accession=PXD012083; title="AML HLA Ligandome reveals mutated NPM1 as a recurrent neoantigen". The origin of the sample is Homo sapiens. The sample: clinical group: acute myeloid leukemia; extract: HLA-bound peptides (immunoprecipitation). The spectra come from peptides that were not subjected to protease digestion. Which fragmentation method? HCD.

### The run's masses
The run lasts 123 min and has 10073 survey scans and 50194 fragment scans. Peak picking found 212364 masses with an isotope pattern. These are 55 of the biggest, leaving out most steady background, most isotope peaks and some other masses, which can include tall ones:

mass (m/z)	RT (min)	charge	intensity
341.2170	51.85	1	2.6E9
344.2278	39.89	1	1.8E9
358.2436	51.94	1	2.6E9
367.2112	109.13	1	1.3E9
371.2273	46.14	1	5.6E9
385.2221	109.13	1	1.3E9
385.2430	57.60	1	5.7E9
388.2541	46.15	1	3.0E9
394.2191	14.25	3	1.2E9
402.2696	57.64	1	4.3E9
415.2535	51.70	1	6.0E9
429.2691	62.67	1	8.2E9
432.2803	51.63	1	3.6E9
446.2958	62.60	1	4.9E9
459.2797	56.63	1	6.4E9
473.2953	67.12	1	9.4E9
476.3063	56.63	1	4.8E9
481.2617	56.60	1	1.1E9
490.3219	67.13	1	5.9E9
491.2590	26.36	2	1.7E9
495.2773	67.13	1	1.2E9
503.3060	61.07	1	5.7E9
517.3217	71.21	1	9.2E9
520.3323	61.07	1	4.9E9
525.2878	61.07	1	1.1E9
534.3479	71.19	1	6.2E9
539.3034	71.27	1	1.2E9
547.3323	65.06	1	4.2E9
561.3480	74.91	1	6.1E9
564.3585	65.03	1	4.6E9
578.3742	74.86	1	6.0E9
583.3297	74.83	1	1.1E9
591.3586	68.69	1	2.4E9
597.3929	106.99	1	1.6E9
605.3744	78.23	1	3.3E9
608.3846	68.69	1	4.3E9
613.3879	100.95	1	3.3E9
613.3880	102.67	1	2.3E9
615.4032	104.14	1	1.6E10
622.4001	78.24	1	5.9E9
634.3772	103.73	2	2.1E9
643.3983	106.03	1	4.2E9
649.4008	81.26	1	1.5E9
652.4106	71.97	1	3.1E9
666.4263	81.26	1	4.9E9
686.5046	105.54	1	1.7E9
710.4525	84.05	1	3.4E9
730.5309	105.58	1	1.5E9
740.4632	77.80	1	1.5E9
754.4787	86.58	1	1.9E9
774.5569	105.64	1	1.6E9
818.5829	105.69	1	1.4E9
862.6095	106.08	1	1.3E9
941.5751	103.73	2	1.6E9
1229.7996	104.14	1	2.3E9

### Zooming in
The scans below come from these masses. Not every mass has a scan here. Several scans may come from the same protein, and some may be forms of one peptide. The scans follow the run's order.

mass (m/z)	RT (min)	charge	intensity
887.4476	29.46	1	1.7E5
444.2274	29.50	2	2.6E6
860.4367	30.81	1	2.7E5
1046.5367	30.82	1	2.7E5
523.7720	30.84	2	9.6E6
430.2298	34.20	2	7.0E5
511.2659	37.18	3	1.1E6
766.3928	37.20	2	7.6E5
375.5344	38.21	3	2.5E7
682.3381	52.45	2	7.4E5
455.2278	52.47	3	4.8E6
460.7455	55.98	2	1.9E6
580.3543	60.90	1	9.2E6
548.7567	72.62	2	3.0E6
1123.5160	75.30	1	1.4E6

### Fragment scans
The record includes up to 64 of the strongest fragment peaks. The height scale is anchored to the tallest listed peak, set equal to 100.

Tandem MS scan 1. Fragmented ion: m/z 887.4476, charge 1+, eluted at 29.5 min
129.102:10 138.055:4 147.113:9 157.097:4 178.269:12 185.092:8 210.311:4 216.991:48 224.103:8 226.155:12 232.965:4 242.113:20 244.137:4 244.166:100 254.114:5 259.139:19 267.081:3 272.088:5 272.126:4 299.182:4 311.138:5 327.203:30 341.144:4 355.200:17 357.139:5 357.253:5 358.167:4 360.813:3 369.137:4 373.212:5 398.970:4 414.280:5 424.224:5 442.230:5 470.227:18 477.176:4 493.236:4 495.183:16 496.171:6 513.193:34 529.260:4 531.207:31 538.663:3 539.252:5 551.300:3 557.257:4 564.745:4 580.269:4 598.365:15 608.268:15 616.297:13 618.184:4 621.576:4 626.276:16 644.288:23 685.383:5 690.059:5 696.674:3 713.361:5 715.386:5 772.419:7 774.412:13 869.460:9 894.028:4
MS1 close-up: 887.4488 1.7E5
Match: DSSPSGIPK
Assignment confidence: 0.99
Other contenders: none
Annotated peaks:
129.102 10 y1-H2O
138.055 4 ?
147.113 9 y1
157.097 4 ?
178.269 12 ?
185.092 8 ?
210.311 4 ?
216.991 48 ?
224.103 8 int. PSG-H2O
226.155 12 y2-H2O
232.965 4 ?
242.113 20 int. PSG
244.137 4 ?
244.166 100 y2
254.114 5 int. SSP-H2O
259.139 19 ?
267.081 3 ?
272.088 5 ?
272.126 4 int. SSP
299.182 4 ?
311.138 5 ?
327.203 30 ?
341.144 4 ?
355.200 17 int. PSGI
357.139 5 ?
357.253 5 y3
358.167 4 ?
360.813 3 ?
369.137 4 b4-H2O
373.212 5 ?
398.970 4 ?
414.280 5 ?
424.224 5 ?
442.230 5 ?
470.227 18 ?
477.176 4 ?
493.236 4 ?
495.183 16 ?
496.171 6 ?
513.193 34 b6-H2O
529.260 4 ?
531.207 31 b6
538.663 3 ?
539.252 5 ?
551.300 3 ?
557.257 4 ?
564.745 4 ?
580.269 4 ?
598.365 15 y6
608.268 15 ?
616.297 13 a7
618.184 4 ?
621.576 4 ?
626.276 16 b7-H2O
644.288 23 b7
685.383 5 y7
690.059 5 ?
696.674 3 ?
713.361 5 ?
715.386 5 ?
772.419 7 y8
774.412 13 ?
869.460 9 ?
894.028 4 ?

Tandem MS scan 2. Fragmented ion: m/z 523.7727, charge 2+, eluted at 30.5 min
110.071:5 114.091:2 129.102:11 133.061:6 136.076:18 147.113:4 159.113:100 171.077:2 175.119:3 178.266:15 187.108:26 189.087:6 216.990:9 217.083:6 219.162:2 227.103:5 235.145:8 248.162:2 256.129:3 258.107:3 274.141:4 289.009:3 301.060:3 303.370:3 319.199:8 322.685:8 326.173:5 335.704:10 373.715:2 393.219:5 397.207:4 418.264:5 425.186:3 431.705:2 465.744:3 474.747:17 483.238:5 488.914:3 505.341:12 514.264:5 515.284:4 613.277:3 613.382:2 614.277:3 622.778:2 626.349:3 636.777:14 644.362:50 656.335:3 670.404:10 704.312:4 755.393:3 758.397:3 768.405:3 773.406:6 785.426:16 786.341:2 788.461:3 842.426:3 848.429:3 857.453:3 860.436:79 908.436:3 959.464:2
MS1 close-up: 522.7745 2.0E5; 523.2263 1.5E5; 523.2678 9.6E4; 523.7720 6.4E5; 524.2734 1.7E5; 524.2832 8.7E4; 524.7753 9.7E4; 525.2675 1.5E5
Match: SVSEPEVATK
Assignment confidence: 0.99
Other contenders: none
Annotated peaks:
110.071 5 ?
114.091 2 ?
129.102 11 y1-H2O
133.061 6 ?
136.076 18 ?
147.113 4 y1
159.113 100 a2
171.077 2 ?
175.119 3 ?
178.266 15 ?
187.108 26 b2
189.087 6 int. SE-CO
216.990 9 ?
217.083 6 int. SE
219.162 2 ?
227.103 5 int. EP
235.145 8 ?
248.162 2 y2
256.129 3 b3-H2O
258.107 3 ?
274.141 4 b3
289.009 3 ?
301.060 3 ?
303.370 3 ?
319.199 8 y3
322.685 8 y6²⁺
326.173 5 int. PEV
335.704 10 ?
373.715 2 ?
393.219 5 ?
397.207 4 int. PEVA
418.264 5 y4
425.186 3 ?
431.705 2 ?
465.744 3 ?
474.747 17 ?
483.238 5 ?
488.914 3 ?
505.341 12 ?
514.264 5 ?
515.284 4 ?
613.277 3 ?
613.382 2 ?
614.277 3 ?
622.778 2 ?
626.349 3 y6-H2O
636.777 14 ?
644.362 50 y6
656.335 3 ?
670.404 10 ?
704.312 4 ?
755.393 3 y7-H2O
758.397 3 ?
768.405 3 ?
773.406 6 y7
785.426 16 ?
786.341 2 ?
788.461 3 ?
842.426 3 y8-H2O
848.429 3 ?
857.453 3 ?
860.436 79 y8
908.436 3 ?
959.464 2 ?

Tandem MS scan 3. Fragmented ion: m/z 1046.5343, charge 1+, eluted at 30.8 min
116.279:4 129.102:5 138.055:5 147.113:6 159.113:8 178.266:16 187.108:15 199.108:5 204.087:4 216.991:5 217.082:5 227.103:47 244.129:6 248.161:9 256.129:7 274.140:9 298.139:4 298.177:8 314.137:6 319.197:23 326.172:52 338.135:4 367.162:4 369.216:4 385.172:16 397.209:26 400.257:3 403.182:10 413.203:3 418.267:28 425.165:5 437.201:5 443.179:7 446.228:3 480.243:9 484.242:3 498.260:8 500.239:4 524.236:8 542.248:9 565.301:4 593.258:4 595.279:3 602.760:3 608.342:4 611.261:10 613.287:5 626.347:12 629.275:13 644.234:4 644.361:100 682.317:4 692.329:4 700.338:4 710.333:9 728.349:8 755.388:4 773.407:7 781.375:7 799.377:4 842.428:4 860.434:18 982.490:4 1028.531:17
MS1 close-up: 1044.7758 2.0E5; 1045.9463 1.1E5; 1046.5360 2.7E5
Same neutral mass as scan 2, in a different charge state and at about the same time. Recurring here: that scan's b3, y1, y2, y3, y4, y6, y7 and y8.
Match: SVSEPEVATK
Assignment confidence: 0.99
Other contenders: none
Annotated peaks:
116.279 4 ?
129.102 5 y1-H2O
138.055 5 ?
147.113 6 y1
159.113 8 a2
178.266 16 ?
187.108 15 b2
199.108 5 int. EP-CO
204.087 4 ?
216.991 5 ?
217.082 5 int. SE
227.103 47 int. EP
244.129 6 ?
248.161 9 y2
256.129 7 ?
274.140 9 b3
298.139 4 ?
298.177 8 ?
314.137 6 int. SEP
319.197 23 y3
326.172 52 int. PEV
338.135 4 ?
367.162 4 ?
369.216 4 ?
385.172 16 ?
397.209 26 int. PEVA
400.257 3 y4-H2O
403.182 10 b4
413.203 3 int. VSEP
418.267 28 y4
425.165 5 ?
437.201 5 ?
443.179 7 int. SEPE
446.228 3 ?
480.243 9 ?
484.242 3 ?
498.260 8 ?
500.239 4 b5
524.236 8 ?
542.248 9 ?
565.301 4 ?
593.258 4 ?
595.279 3 ?
602.760 3 ?
608.342 4 ?
611.261 10 b6-H2O
613.287 5 ?
626.347 12 y6-H2O
629.275 13 b6
644.234 4 ?
644.361 100 y6
682.317 4 ?
692.329 4 ?
700.338 4 ?
710.333 9 b7-H2O
728.349 8 b7
755.388 4 y7-H2O
773.407 7 y7
781.375 7 b8-H2O
799.377 4 b8
842.428 4 y8-H2O
860.434 18 y8
982.490 4 ?
1028.531 17 precursor-H2O

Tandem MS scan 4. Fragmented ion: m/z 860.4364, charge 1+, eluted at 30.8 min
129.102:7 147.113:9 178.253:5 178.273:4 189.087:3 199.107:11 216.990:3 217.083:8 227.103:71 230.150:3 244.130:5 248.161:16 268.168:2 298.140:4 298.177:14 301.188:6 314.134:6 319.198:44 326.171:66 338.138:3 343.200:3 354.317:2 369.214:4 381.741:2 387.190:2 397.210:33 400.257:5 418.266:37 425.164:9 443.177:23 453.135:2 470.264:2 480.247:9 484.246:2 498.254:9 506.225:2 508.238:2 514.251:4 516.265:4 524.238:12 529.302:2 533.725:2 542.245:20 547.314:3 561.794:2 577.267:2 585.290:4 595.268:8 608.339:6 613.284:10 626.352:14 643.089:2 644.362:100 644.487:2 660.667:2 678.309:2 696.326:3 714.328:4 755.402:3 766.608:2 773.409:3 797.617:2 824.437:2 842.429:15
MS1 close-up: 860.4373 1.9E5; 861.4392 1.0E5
Compared with scan 3, the neutral mass is about 186.10 Da lighter. Recurring here: scan 3's y1, y2, y3, y4, y6 and y7. Moved by the same mass: scan 3's b4 to 217.083 (b2 here), b5 to 314.134 (b3 here), b6 to 443.177 (b4 here), b7 to 542.245 (b5 here), b8 to 613.284 (b6 here).
Match: SEPEVATK
Assignment confidence: 0.99
Other contenders: none
Annotated peaks:
129.102 7 y1-H2O
147.113 9 y1
178.253 5 ?
178.273 4 ?
189.087 3 a2
199.107 11 int. EP-CO
216.990 3 ?
217.083 8 b2
227.103 71 int. EP
230.150 3 y2-H2O
244.130 5 ?
248.161 16 y2
268.168 2 ?
298.140 4 ?
298.177 14 ?
301.188 6 y3-H2O
314.134 6 b3
319.198 44 y3
326.171 66 int. PEV
338.138 3 ?
343.200 3 ?
354.317 2 ?
369.214 4 ?
381.741 2 ?
387.190 2 ?
397.210 33 int. PEVA
400.257 5 y4-H2O
418.266 37 y4
425.164 9 b4-H2O
443.177 23 b4
453.135 2 ?
470.264 2 ?
480.247 9 ?
484.246 2 ?
498.254 9 int. PEVAT
506.225 2 ?
508.238 2 ?
514.251 4 a5
516.265 4 ?
524.238 12 b5-H2O
529.302 2 y5-H2O
533.725 2 ?
542.245 20 b5
547.314 3 y5
561.794 2 ?
577.267 2 ?
585.290 4 a6
595.268 8 b6-H2O
608.339 6 ?
613.284 10 b6
626.352 14 y6-H2O
643.089 2 ?
644.362 100 y6
644.487 2 ?
660.667 2 ?
678.309 2 ?
696.326 3 b7-H2O
714.328 4 b7
755.402 3 y7-H2O
766.608 2 ?
773.409 3 y7
797.617 2 ?
824.437 2 ?
842.429 15 precursor-H2O

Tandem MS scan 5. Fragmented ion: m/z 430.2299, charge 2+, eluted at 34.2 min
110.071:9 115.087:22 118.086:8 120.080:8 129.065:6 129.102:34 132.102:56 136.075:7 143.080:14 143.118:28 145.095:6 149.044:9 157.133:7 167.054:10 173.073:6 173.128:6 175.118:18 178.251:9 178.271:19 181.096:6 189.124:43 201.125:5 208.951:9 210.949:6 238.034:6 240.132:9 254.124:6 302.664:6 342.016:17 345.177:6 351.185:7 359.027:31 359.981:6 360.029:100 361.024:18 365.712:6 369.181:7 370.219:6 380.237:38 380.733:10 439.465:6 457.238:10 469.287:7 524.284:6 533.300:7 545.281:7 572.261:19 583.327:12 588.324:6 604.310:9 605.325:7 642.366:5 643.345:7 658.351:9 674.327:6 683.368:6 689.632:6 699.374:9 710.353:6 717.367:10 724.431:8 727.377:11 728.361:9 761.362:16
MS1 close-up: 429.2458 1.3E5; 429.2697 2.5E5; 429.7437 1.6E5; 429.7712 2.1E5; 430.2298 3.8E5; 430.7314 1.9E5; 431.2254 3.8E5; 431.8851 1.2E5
Match: AAEKGDVGL
Assignment confidence: 0.90
Other contenders: none
Annotated peaks:
110.071 9 ?
115.087 22 a2
118.086 8 ?
120.080 8 ?
129.065 6 ?
129.102 34 ?
132.102 56 y1
136.075 7 ?
143.080 14 b2
143.118 28 ?
145.095 6 ?
149.044 9 ?
157.133 7 ?
167.054 10 ?
173.073 6 ?
173.128 6 ?
175.118 18 ?
178.251 9 ?
178.271 19 ?
181.096 6 ?
189.124 43 y2
201.125 5 ?
208.951 9 ?
210.949 6 ?
238.034 6 ?
240.132 9 ?
254.124 6 ?
302.664 6 ?
342.016 17 ?
345.177 6 ?
351.185 7 ?
359.027 31 ?
359.981 6 ?
360.029 100 ?
361.024 18 ?
365.712 6 ?
369.181 7 ?
370.219 6 ?
380.237 38 ?
380.733 10 ?
439.465 6 ?
457.238 10 b5
469.287 7 ?
524.284 6 ?
533.300 7 ?
545.281 7 ?
572.261 19 b6
583.327 12 ?
588.324 6 y6
604.310 9 ?
605.325 7 ?
642.366 5 ?
643.345 7 ?
658.351 9 ?
674.327 6 ?
683.368 6 ?
689.632 6 ?
699.374 9 y7-H2O
710.353 6 b8-H2O
717.367 10 y7
724.431 8 ?
727.377 11 ?
728.361 9 b8
761.362 16 ?

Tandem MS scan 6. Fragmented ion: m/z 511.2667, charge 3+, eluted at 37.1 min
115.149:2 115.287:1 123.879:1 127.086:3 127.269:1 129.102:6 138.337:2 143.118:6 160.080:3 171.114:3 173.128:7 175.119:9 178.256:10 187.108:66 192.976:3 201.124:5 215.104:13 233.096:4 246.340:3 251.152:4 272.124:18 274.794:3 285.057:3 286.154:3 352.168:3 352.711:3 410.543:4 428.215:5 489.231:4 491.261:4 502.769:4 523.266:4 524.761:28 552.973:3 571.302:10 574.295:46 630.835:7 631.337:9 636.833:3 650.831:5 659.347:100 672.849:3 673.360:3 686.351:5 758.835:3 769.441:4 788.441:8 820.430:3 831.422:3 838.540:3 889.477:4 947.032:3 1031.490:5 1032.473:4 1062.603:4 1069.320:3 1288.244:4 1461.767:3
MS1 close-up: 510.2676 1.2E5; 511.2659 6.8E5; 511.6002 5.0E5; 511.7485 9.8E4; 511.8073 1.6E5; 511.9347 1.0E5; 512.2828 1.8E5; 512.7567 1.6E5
Match: DVGLVAENSRSTQR
Assignment confidence: 0.90
Other contenders: none
Annotated peaks:
115.149 2 ?
115.287 1 ?
123.879 1 ?
127.086 3 ?
127.269 1 ?
129.102 6 ?
138.337 2 ?
143.118 6 int. GL-CO
160.080 3 ?
171.114 3 int. GL
173.128 7 ?
175.119 9 y1
178.256 10 ?
187.108 66 a2
192.976 3 ?
201.124 5 ?
215.104 13 b2
233.096 4 ?
246.340 3 ?
251.152 4 ?
272.124 18 b3
274.794 3 ?
285.057 3 ?
286.154 3 y2-NH3
352.168 3 ?
352.711 3 ?
410.543 4 ?
428.215 5 ?
489.231 4 ?
491.261 4 y4
502.769 4 ?
523.266 4 ?
524.761 28 y9²⁺
552.973 3 ?
571.302 10 ?
574.295 46 y10²⁺
630.835 7 y11²⁺
631.337 9 y11²⁺ isotope
636.833 3 ?
650.831 5 y12-NH3²⁺
659.347 100 y12²⁺
672.849 3 ?
673.360 3 ?
686.351 5 ?
758.835 3 ?
769.441 4 ?
788.441 8 ?
820.430 3 ?
831.422 3 ?
838.540 3 ?
889.477 4 ?
947.032 3 ?
1031.490 5 y9-NH3
1032.473 4 ?
1062.603 4 ?
1069.320 3 ?
1288.244 4 ?
1461.767 3 ?

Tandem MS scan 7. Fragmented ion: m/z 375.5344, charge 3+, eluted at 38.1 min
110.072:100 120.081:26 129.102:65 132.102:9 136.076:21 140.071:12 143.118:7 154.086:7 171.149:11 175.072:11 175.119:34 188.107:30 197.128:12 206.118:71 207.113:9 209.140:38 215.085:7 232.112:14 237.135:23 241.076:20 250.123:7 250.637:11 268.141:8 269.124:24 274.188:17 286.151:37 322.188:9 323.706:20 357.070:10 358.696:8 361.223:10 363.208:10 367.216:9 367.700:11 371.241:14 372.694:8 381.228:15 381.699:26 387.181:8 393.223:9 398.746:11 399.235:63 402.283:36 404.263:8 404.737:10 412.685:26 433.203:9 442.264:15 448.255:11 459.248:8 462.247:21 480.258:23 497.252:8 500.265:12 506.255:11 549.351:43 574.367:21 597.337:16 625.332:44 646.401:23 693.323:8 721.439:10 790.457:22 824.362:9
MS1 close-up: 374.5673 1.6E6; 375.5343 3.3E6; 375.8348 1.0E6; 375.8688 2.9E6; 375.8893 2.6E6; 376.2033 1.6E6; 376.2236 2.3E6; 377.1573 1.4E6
Match: ERLPEHCKL
Assignment confidence: 0.99
Other contenders: none
Annotated peaks:
110.072 100 immonium H
120.081 26 ?
129.102 65 ?
132.102 9 y1
136.076 21 ?
140.071 12 ?
143.118 7 ?
154.086 7 ?
171.149 11 ?
175.072 11 ?
175.119 34 ?
188.107 30 ?
197.128 12 ?
206.118 71 ?
207.113 9 ?
209.140 38 ?
215.085 7 ?
232.112 14 ?
237.135 23 ?
241.076 20 ?
250.123 7 ?
250.637 11 y4²⁺
268.141 8 b2-H2O
269.124 24 b2-NH3
274.188 17 ?
286.151 37 b2
322.188 9 ?
323.706 20 ?
357.070 10 ?
358.696 8 ?
361.223 10 ?
363.208 10 y3
367.216 9 ?
367.700 11 ?
371.241 14 a3
372.694 8 b6-H2O²⁺
381.228 15 b3-H2O
381.699 26 b6²⁺
387.181 8 ?
393.223 9 ?
398.746 11 ?
399.235 63 b3
402.283 36 ?
404.263 8 ?
404.737 10 ?
412.685 26 ?
433.203 9 b7²⁺
442.264 15 ?
448.255 11 ?
459.248 8 ?
462.247 21 ?
480.258 23 ?
497.252 8 b8²⁺
500.265 12 y4
506.255 11 ?
549.351 43 ?
574.367 21 ?
597.337 16 a5
625.332 44 b5
646.401 23 ?
693.323 8 ?
721.439 10 ?
790.457 22 ?
824.362 9 ?

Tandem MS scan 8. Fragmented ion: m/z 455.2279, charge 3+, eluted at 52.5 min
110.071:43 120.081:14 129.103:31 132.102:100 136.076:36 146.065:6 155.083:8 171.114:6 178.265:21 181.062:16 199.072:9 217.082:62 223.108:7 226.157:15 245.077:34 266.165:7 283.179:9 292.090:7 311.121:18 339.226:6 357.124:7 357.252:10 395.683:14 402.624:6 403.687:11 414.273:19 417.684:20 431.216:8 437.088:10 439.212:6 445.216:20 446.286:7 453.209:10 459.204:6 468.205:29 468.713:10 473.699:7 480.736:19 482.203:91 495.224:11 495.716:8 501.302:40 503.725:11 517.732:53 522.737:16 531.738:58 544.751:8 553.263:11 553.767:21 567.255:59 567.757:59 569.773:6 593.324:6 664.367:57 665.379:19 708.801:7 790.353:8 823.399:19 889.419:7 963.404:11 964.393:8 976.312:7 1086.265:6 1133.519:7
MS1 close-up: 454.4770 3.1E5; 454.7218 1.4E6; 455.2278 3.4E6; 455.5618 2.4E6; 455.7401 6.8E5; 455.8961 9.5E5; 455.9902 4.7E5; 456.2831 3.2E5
Match: [Acetyl]-MHKEEHEVAVL
Assignment confidence: 0.99
Other contenders: none
Annotated peaks:
110.071 43 immonium H
120.081 14 ?
129.103 31 ?
132.102 100 y1
136.076 36 ?
146.065 6 a1
155.083 8 ?
171.114 6 ?
178.265 21 ?
181.062 16 ?
199.072 9 ?
217.082 62 ?
223.108 7 ?
226.157 15 ?
245.077 34 ?
266.165 7 ?
283.179 9 ?
292.090 7 ?
311.121 18 b2
339.226 6 ?
357.124 7 ?
357.252 10 ?
395.683 14 ?
402.624 6 ?
403.687 11 ?
414.273 19 ?
417.684 20 b6²⁺
431.216 8 ?
437.088 10 ?
439.212 6 b3
445.216 20 ?
446.286 7 ?
453.209 10 ?
459.204 6 ?
468.205 29 ?
468.713 10 ?
473.699 7 ?
480.736 19 ?
482.203 91 b7²⁺
495.224 11 ?
495.716 8 ?
501.302 40 ?
503.725 11 ?
517.732 53 ?
522.737 16 b8-H2O²⁺
531.738 58 b8²⁺
544.751 8 ?
553.263 11 ?
553.767 21 ?
567.255 59 b9²⁺
567.757 59 b9²⁺ isotope
569.773 6 ?
593.324 6 ?
664.367 57 ?
665.379 19 ?
708.801 7 ?
790.353 8 ?
823.399 19 ?
889.419 7 ?
963.404 11 b7
964.393 8 ?
976.312 7 ?
1086.265 6 ?
1133.519 7 b9

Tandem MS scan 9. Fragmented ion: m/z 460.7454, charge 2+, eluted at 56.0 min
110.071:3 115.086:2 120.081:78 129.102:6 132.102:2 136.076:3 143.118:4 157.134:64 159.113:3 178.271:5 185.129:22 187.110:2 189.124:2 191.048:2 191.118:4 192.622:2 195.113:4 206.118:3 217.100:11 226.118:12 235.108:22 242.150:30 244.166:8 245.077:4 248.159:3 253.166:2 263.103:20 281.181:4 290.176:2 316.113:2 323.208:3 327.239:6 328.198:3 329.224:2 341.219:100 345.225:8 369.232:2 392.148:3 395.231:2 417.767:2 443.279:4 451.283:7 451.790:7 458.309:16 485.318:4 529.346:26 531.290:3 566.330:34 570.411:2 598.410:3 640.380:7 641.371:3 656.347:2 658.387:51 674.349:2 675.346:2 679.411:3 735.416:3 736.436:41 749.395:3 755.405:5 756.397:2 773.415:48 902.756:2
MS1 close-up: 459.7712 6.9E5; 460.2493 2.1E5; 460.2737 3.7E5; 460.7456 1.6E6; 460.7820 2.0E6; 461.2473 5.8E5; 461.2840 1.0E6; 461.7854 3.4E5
Match: FDEAIRAV
Assignment confidence: 0.99
Other contenders: none
Annotated peaks:
110.071 3 ?
115.086 2 ?
120.081 78 immonium F
129.102 6 ?
132.102 2 ?
136.076 3 ?
143.118 4 ?
157.134 64 ?
159.113 3 ?
178.271 5 ?
185.129 22 ?
187.110 2 ?
189.124 2 y2
191.048 2 ?
191.118 4 ?
192.622 2 ?
195.113 4 ?
206.118 3 ?
217.100 11 ?
226.118 12 ?
235.108 22 a2
242.150 30 ?
244.166 8 ?
245.077 4 ?
248.159 3 ?
253.166 2 ?
263.103 20 b2
281.181 4 ?
290.176 2 ?
316.113 2 int. DEA
323.208 3 ?
327.239 6 ?
328.198 3 y3-NH3
329.224 2 ?
341.219 100 ?
345.225 8 y3
369.232 2 ?
392.148 3 b3
395.231 2 ?
417.767 2 ?
443.279 4 ?
451.283 7 ?
451.790 7 ?
458.309 16 y4
485.318 4 ?
529.346 26 y5
531.290 3 ?
566.330 34 ?
570.411 2 ?
598.410 3 ?
640.380 7 y6-H2O
641.371 3 ?
656.347 2 ?
658.387 51 y6
674.349 2 ?
675.346 2 ?
679.411 3 ?
735.416 3 ?
736.436 41 ?
749.395 3 ?
755.405 5 y7-H2O
756.397 2 ?
773.415 48 y7
902.756 2 ?

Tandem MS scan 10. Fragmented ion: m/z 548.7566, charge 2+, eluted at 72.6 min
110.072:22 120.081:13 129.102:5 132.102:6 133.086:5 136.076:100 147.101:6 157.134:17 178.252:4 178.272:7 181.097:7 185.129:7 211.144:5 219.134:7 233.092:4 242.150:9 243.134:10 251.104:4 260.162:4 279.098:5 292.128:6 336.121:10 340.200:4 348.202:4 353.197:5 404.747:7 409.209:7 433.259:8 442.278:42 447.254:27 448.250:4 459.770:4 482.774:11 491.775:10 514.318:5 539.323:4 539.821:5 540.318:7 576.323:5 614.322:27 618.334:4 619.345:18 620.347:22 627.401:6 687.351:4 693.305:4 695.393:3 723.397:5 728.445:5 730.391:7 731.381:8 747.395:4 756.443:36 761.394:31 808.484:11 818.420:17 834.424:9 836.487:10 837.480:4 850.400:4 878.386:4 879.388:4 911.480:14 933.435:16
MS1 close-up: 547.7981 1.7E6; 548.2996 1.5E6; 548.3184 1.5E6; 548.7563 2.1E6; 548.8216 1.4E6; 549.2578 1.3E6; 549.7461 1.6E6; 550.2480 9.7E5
Match: YDAERGWSL
Assignment confidence: 0.95
Other contenders: none
Annotated peaks:
110.072 22 ?
120.081 13 ?
129.102 5 ?
132.102 6 y1
133.086 5 ?
136.076 100 immonium Y
147.101 6 ?
157.134 17 ?
178.252 4 ?
178.272 7 ?
181.097 7 ?
185.129 7 ?
211.144 5 ?
219.134 7 y2
233.092 4 ?
242.150 9 ?
243.134 10 ?
251.104 4 a2
260.162 4 ?
279.098 5 b2
292.128 6 ?
336.121 10 ?
340.200 4 ?
348.202 4 ?
353.197 5 ?
404.747 7 ?
409.209 7 ?
433.259 8 ?
442.278 42 ?
447.254 27 ?
448.250 4 ?
459.770 4 ?
482.774 11 ?
491.775 10 ?
514.318 5 ?
539.323 4 ?
539.821 5 ?
540.318 7 ?
576.323 5 ?
614.322 27 ?
618.334 4 y5
619.345 18 ?
620.347 22 ?
627.401 6 ?
687.351 4 ?
693.305 4 ?
695.393 3 ?
723.397 5 ?
728.445 5 ?
730.391 7 ?
731.381 8 ?
747.395 4 ?
756.443 36 ?
761.394 31 ?
808.484 11 ?
818.420 17 y7
834.424 9 ?
836.487 10 ?
837.480 4 ?
850.400 4 ?
878.386 4 b7
879.388 4 b7 isotope
911.480 14 ?
933.435 16 y8

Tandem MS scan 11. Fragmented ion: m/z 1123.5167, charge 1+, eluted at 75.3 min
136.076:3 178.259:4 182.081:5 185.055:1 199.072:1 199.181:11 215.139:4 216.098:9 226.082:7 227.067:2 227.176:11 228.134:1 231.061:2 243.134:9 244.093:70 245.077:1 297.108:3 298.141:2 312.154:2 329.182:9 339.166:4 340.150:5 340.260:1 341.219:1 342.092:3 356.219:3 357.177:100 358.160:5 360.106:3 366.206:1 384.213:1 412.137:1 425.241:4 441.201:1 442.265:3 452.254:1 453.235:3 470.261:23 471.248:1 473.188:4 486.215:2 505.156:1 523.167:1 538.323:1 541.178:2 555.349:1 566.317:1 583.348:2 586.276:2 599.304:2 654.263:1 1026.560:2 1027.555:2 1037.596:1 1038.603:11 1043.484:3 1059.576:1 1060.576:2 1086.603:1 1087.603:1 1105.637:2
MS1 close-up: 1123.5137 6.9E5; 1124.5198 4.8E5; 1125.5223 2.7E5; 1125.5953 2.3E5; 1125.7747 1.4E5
Match: NEIIIEDDY
Assignment confidence: 0.99
Other contenders: none
Annotated peaks:
136.076 3 immonium Y
178.259 4 ?
182.081 5 y1
185.055 1 ?
199.072 1 ?
199.181 11 int. II-CO
215.139 4 int. EI-CO
216.098 9 a2
226.082 7 ?
227.067 2 int. ED-H2O
227.176 11 int. II
228.134 1 ?
231.061 2 int. DD
243.134 9 int. EI
244.093 70 b2
245.077 1 int. ED
297.108 3 y2
298.141 2 ?
312.154 2 ?
329.182 9 a3
339.166 4 ?
340.150 5 int. IED-H2O
340.260 1 int. III
341.219 1 ?
342.092 3 int. EDD-H2O
356.219 3 int. EII
357.177 100 b3
358.160 5 int. IED
360.106 3 int. EDD
366.206 1 ?
384.213 1 ?
412.137 1 y3
425.241 4 ?
441.201 1 ?
442.265 3 a4
452.254 1 b4-H2O
453.235 3 b4-NH3
470.261 23 b4
471.248 1 int. IIED
473.188 4 int. IEDD
486.215 2 ?
505.156 1 ?
523.167 1 y4-H2O
538.323 1 ?
541.178 2 y4
555.349 1 a5
566.317 1 b5-NH3
583.348 2 b5
586.276 2 ?
599.304 2 ?
654.263 1 y5
1026.560 2 ?
1027.555 2 ?
1037.596 1 ?
1038.603 11 ?
1043.484 3 ?
1059.576 1 ?
1060.576 2 ?
1086.603 1 ?
1087.603 1 ?
1105.637 2 ?

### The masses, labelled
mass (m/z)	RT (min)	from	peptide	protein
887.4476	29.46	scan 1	DSSPSGIPK	LIG1
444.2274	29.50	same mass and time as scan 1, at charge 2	DSSPSGIPK	LIG1
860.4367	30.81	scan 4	SEPEVATK	LIG1
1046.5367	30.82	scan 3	SVSEPEVATK	LIG1
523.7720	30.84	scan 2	SVSEPEVATK	LIG1
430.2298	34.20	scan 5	AAEKGDVGL	LIG1
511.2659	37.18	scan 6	DVGLVAENSRSTQR	LIG1
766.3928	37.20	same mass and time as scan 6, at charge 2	DVGLVAENSRSTQR	LIG1
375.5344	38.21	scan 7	ERLPEHCKL	LIG1
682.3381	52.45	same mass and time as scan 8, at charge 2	[Acetyl]-MHKEEHEVAVL	IFITM1
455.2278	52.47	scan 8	[Acetyl]-MHKEEHEVAVL	IFITM1
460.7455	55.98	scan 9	FDEAIRAV	RAC2 (or a close relative)
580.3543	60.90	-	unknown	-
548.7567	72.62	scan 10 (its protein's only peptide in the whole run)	YDAERGWSL	PNPLA3 (rests on one peptide)
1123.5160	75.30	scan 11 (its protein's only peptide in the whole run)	NEIIIEDDY	INTU (rests on one peptide)

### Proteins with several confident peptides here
- Scans 1, 2, 3, 4, 5, 6 and 7: 6 peptides of DNA ligase 1 (LIG1, P18858). These scans cover residues 112-120, 199-208, 373-391 and 526-534 of its 919 residues.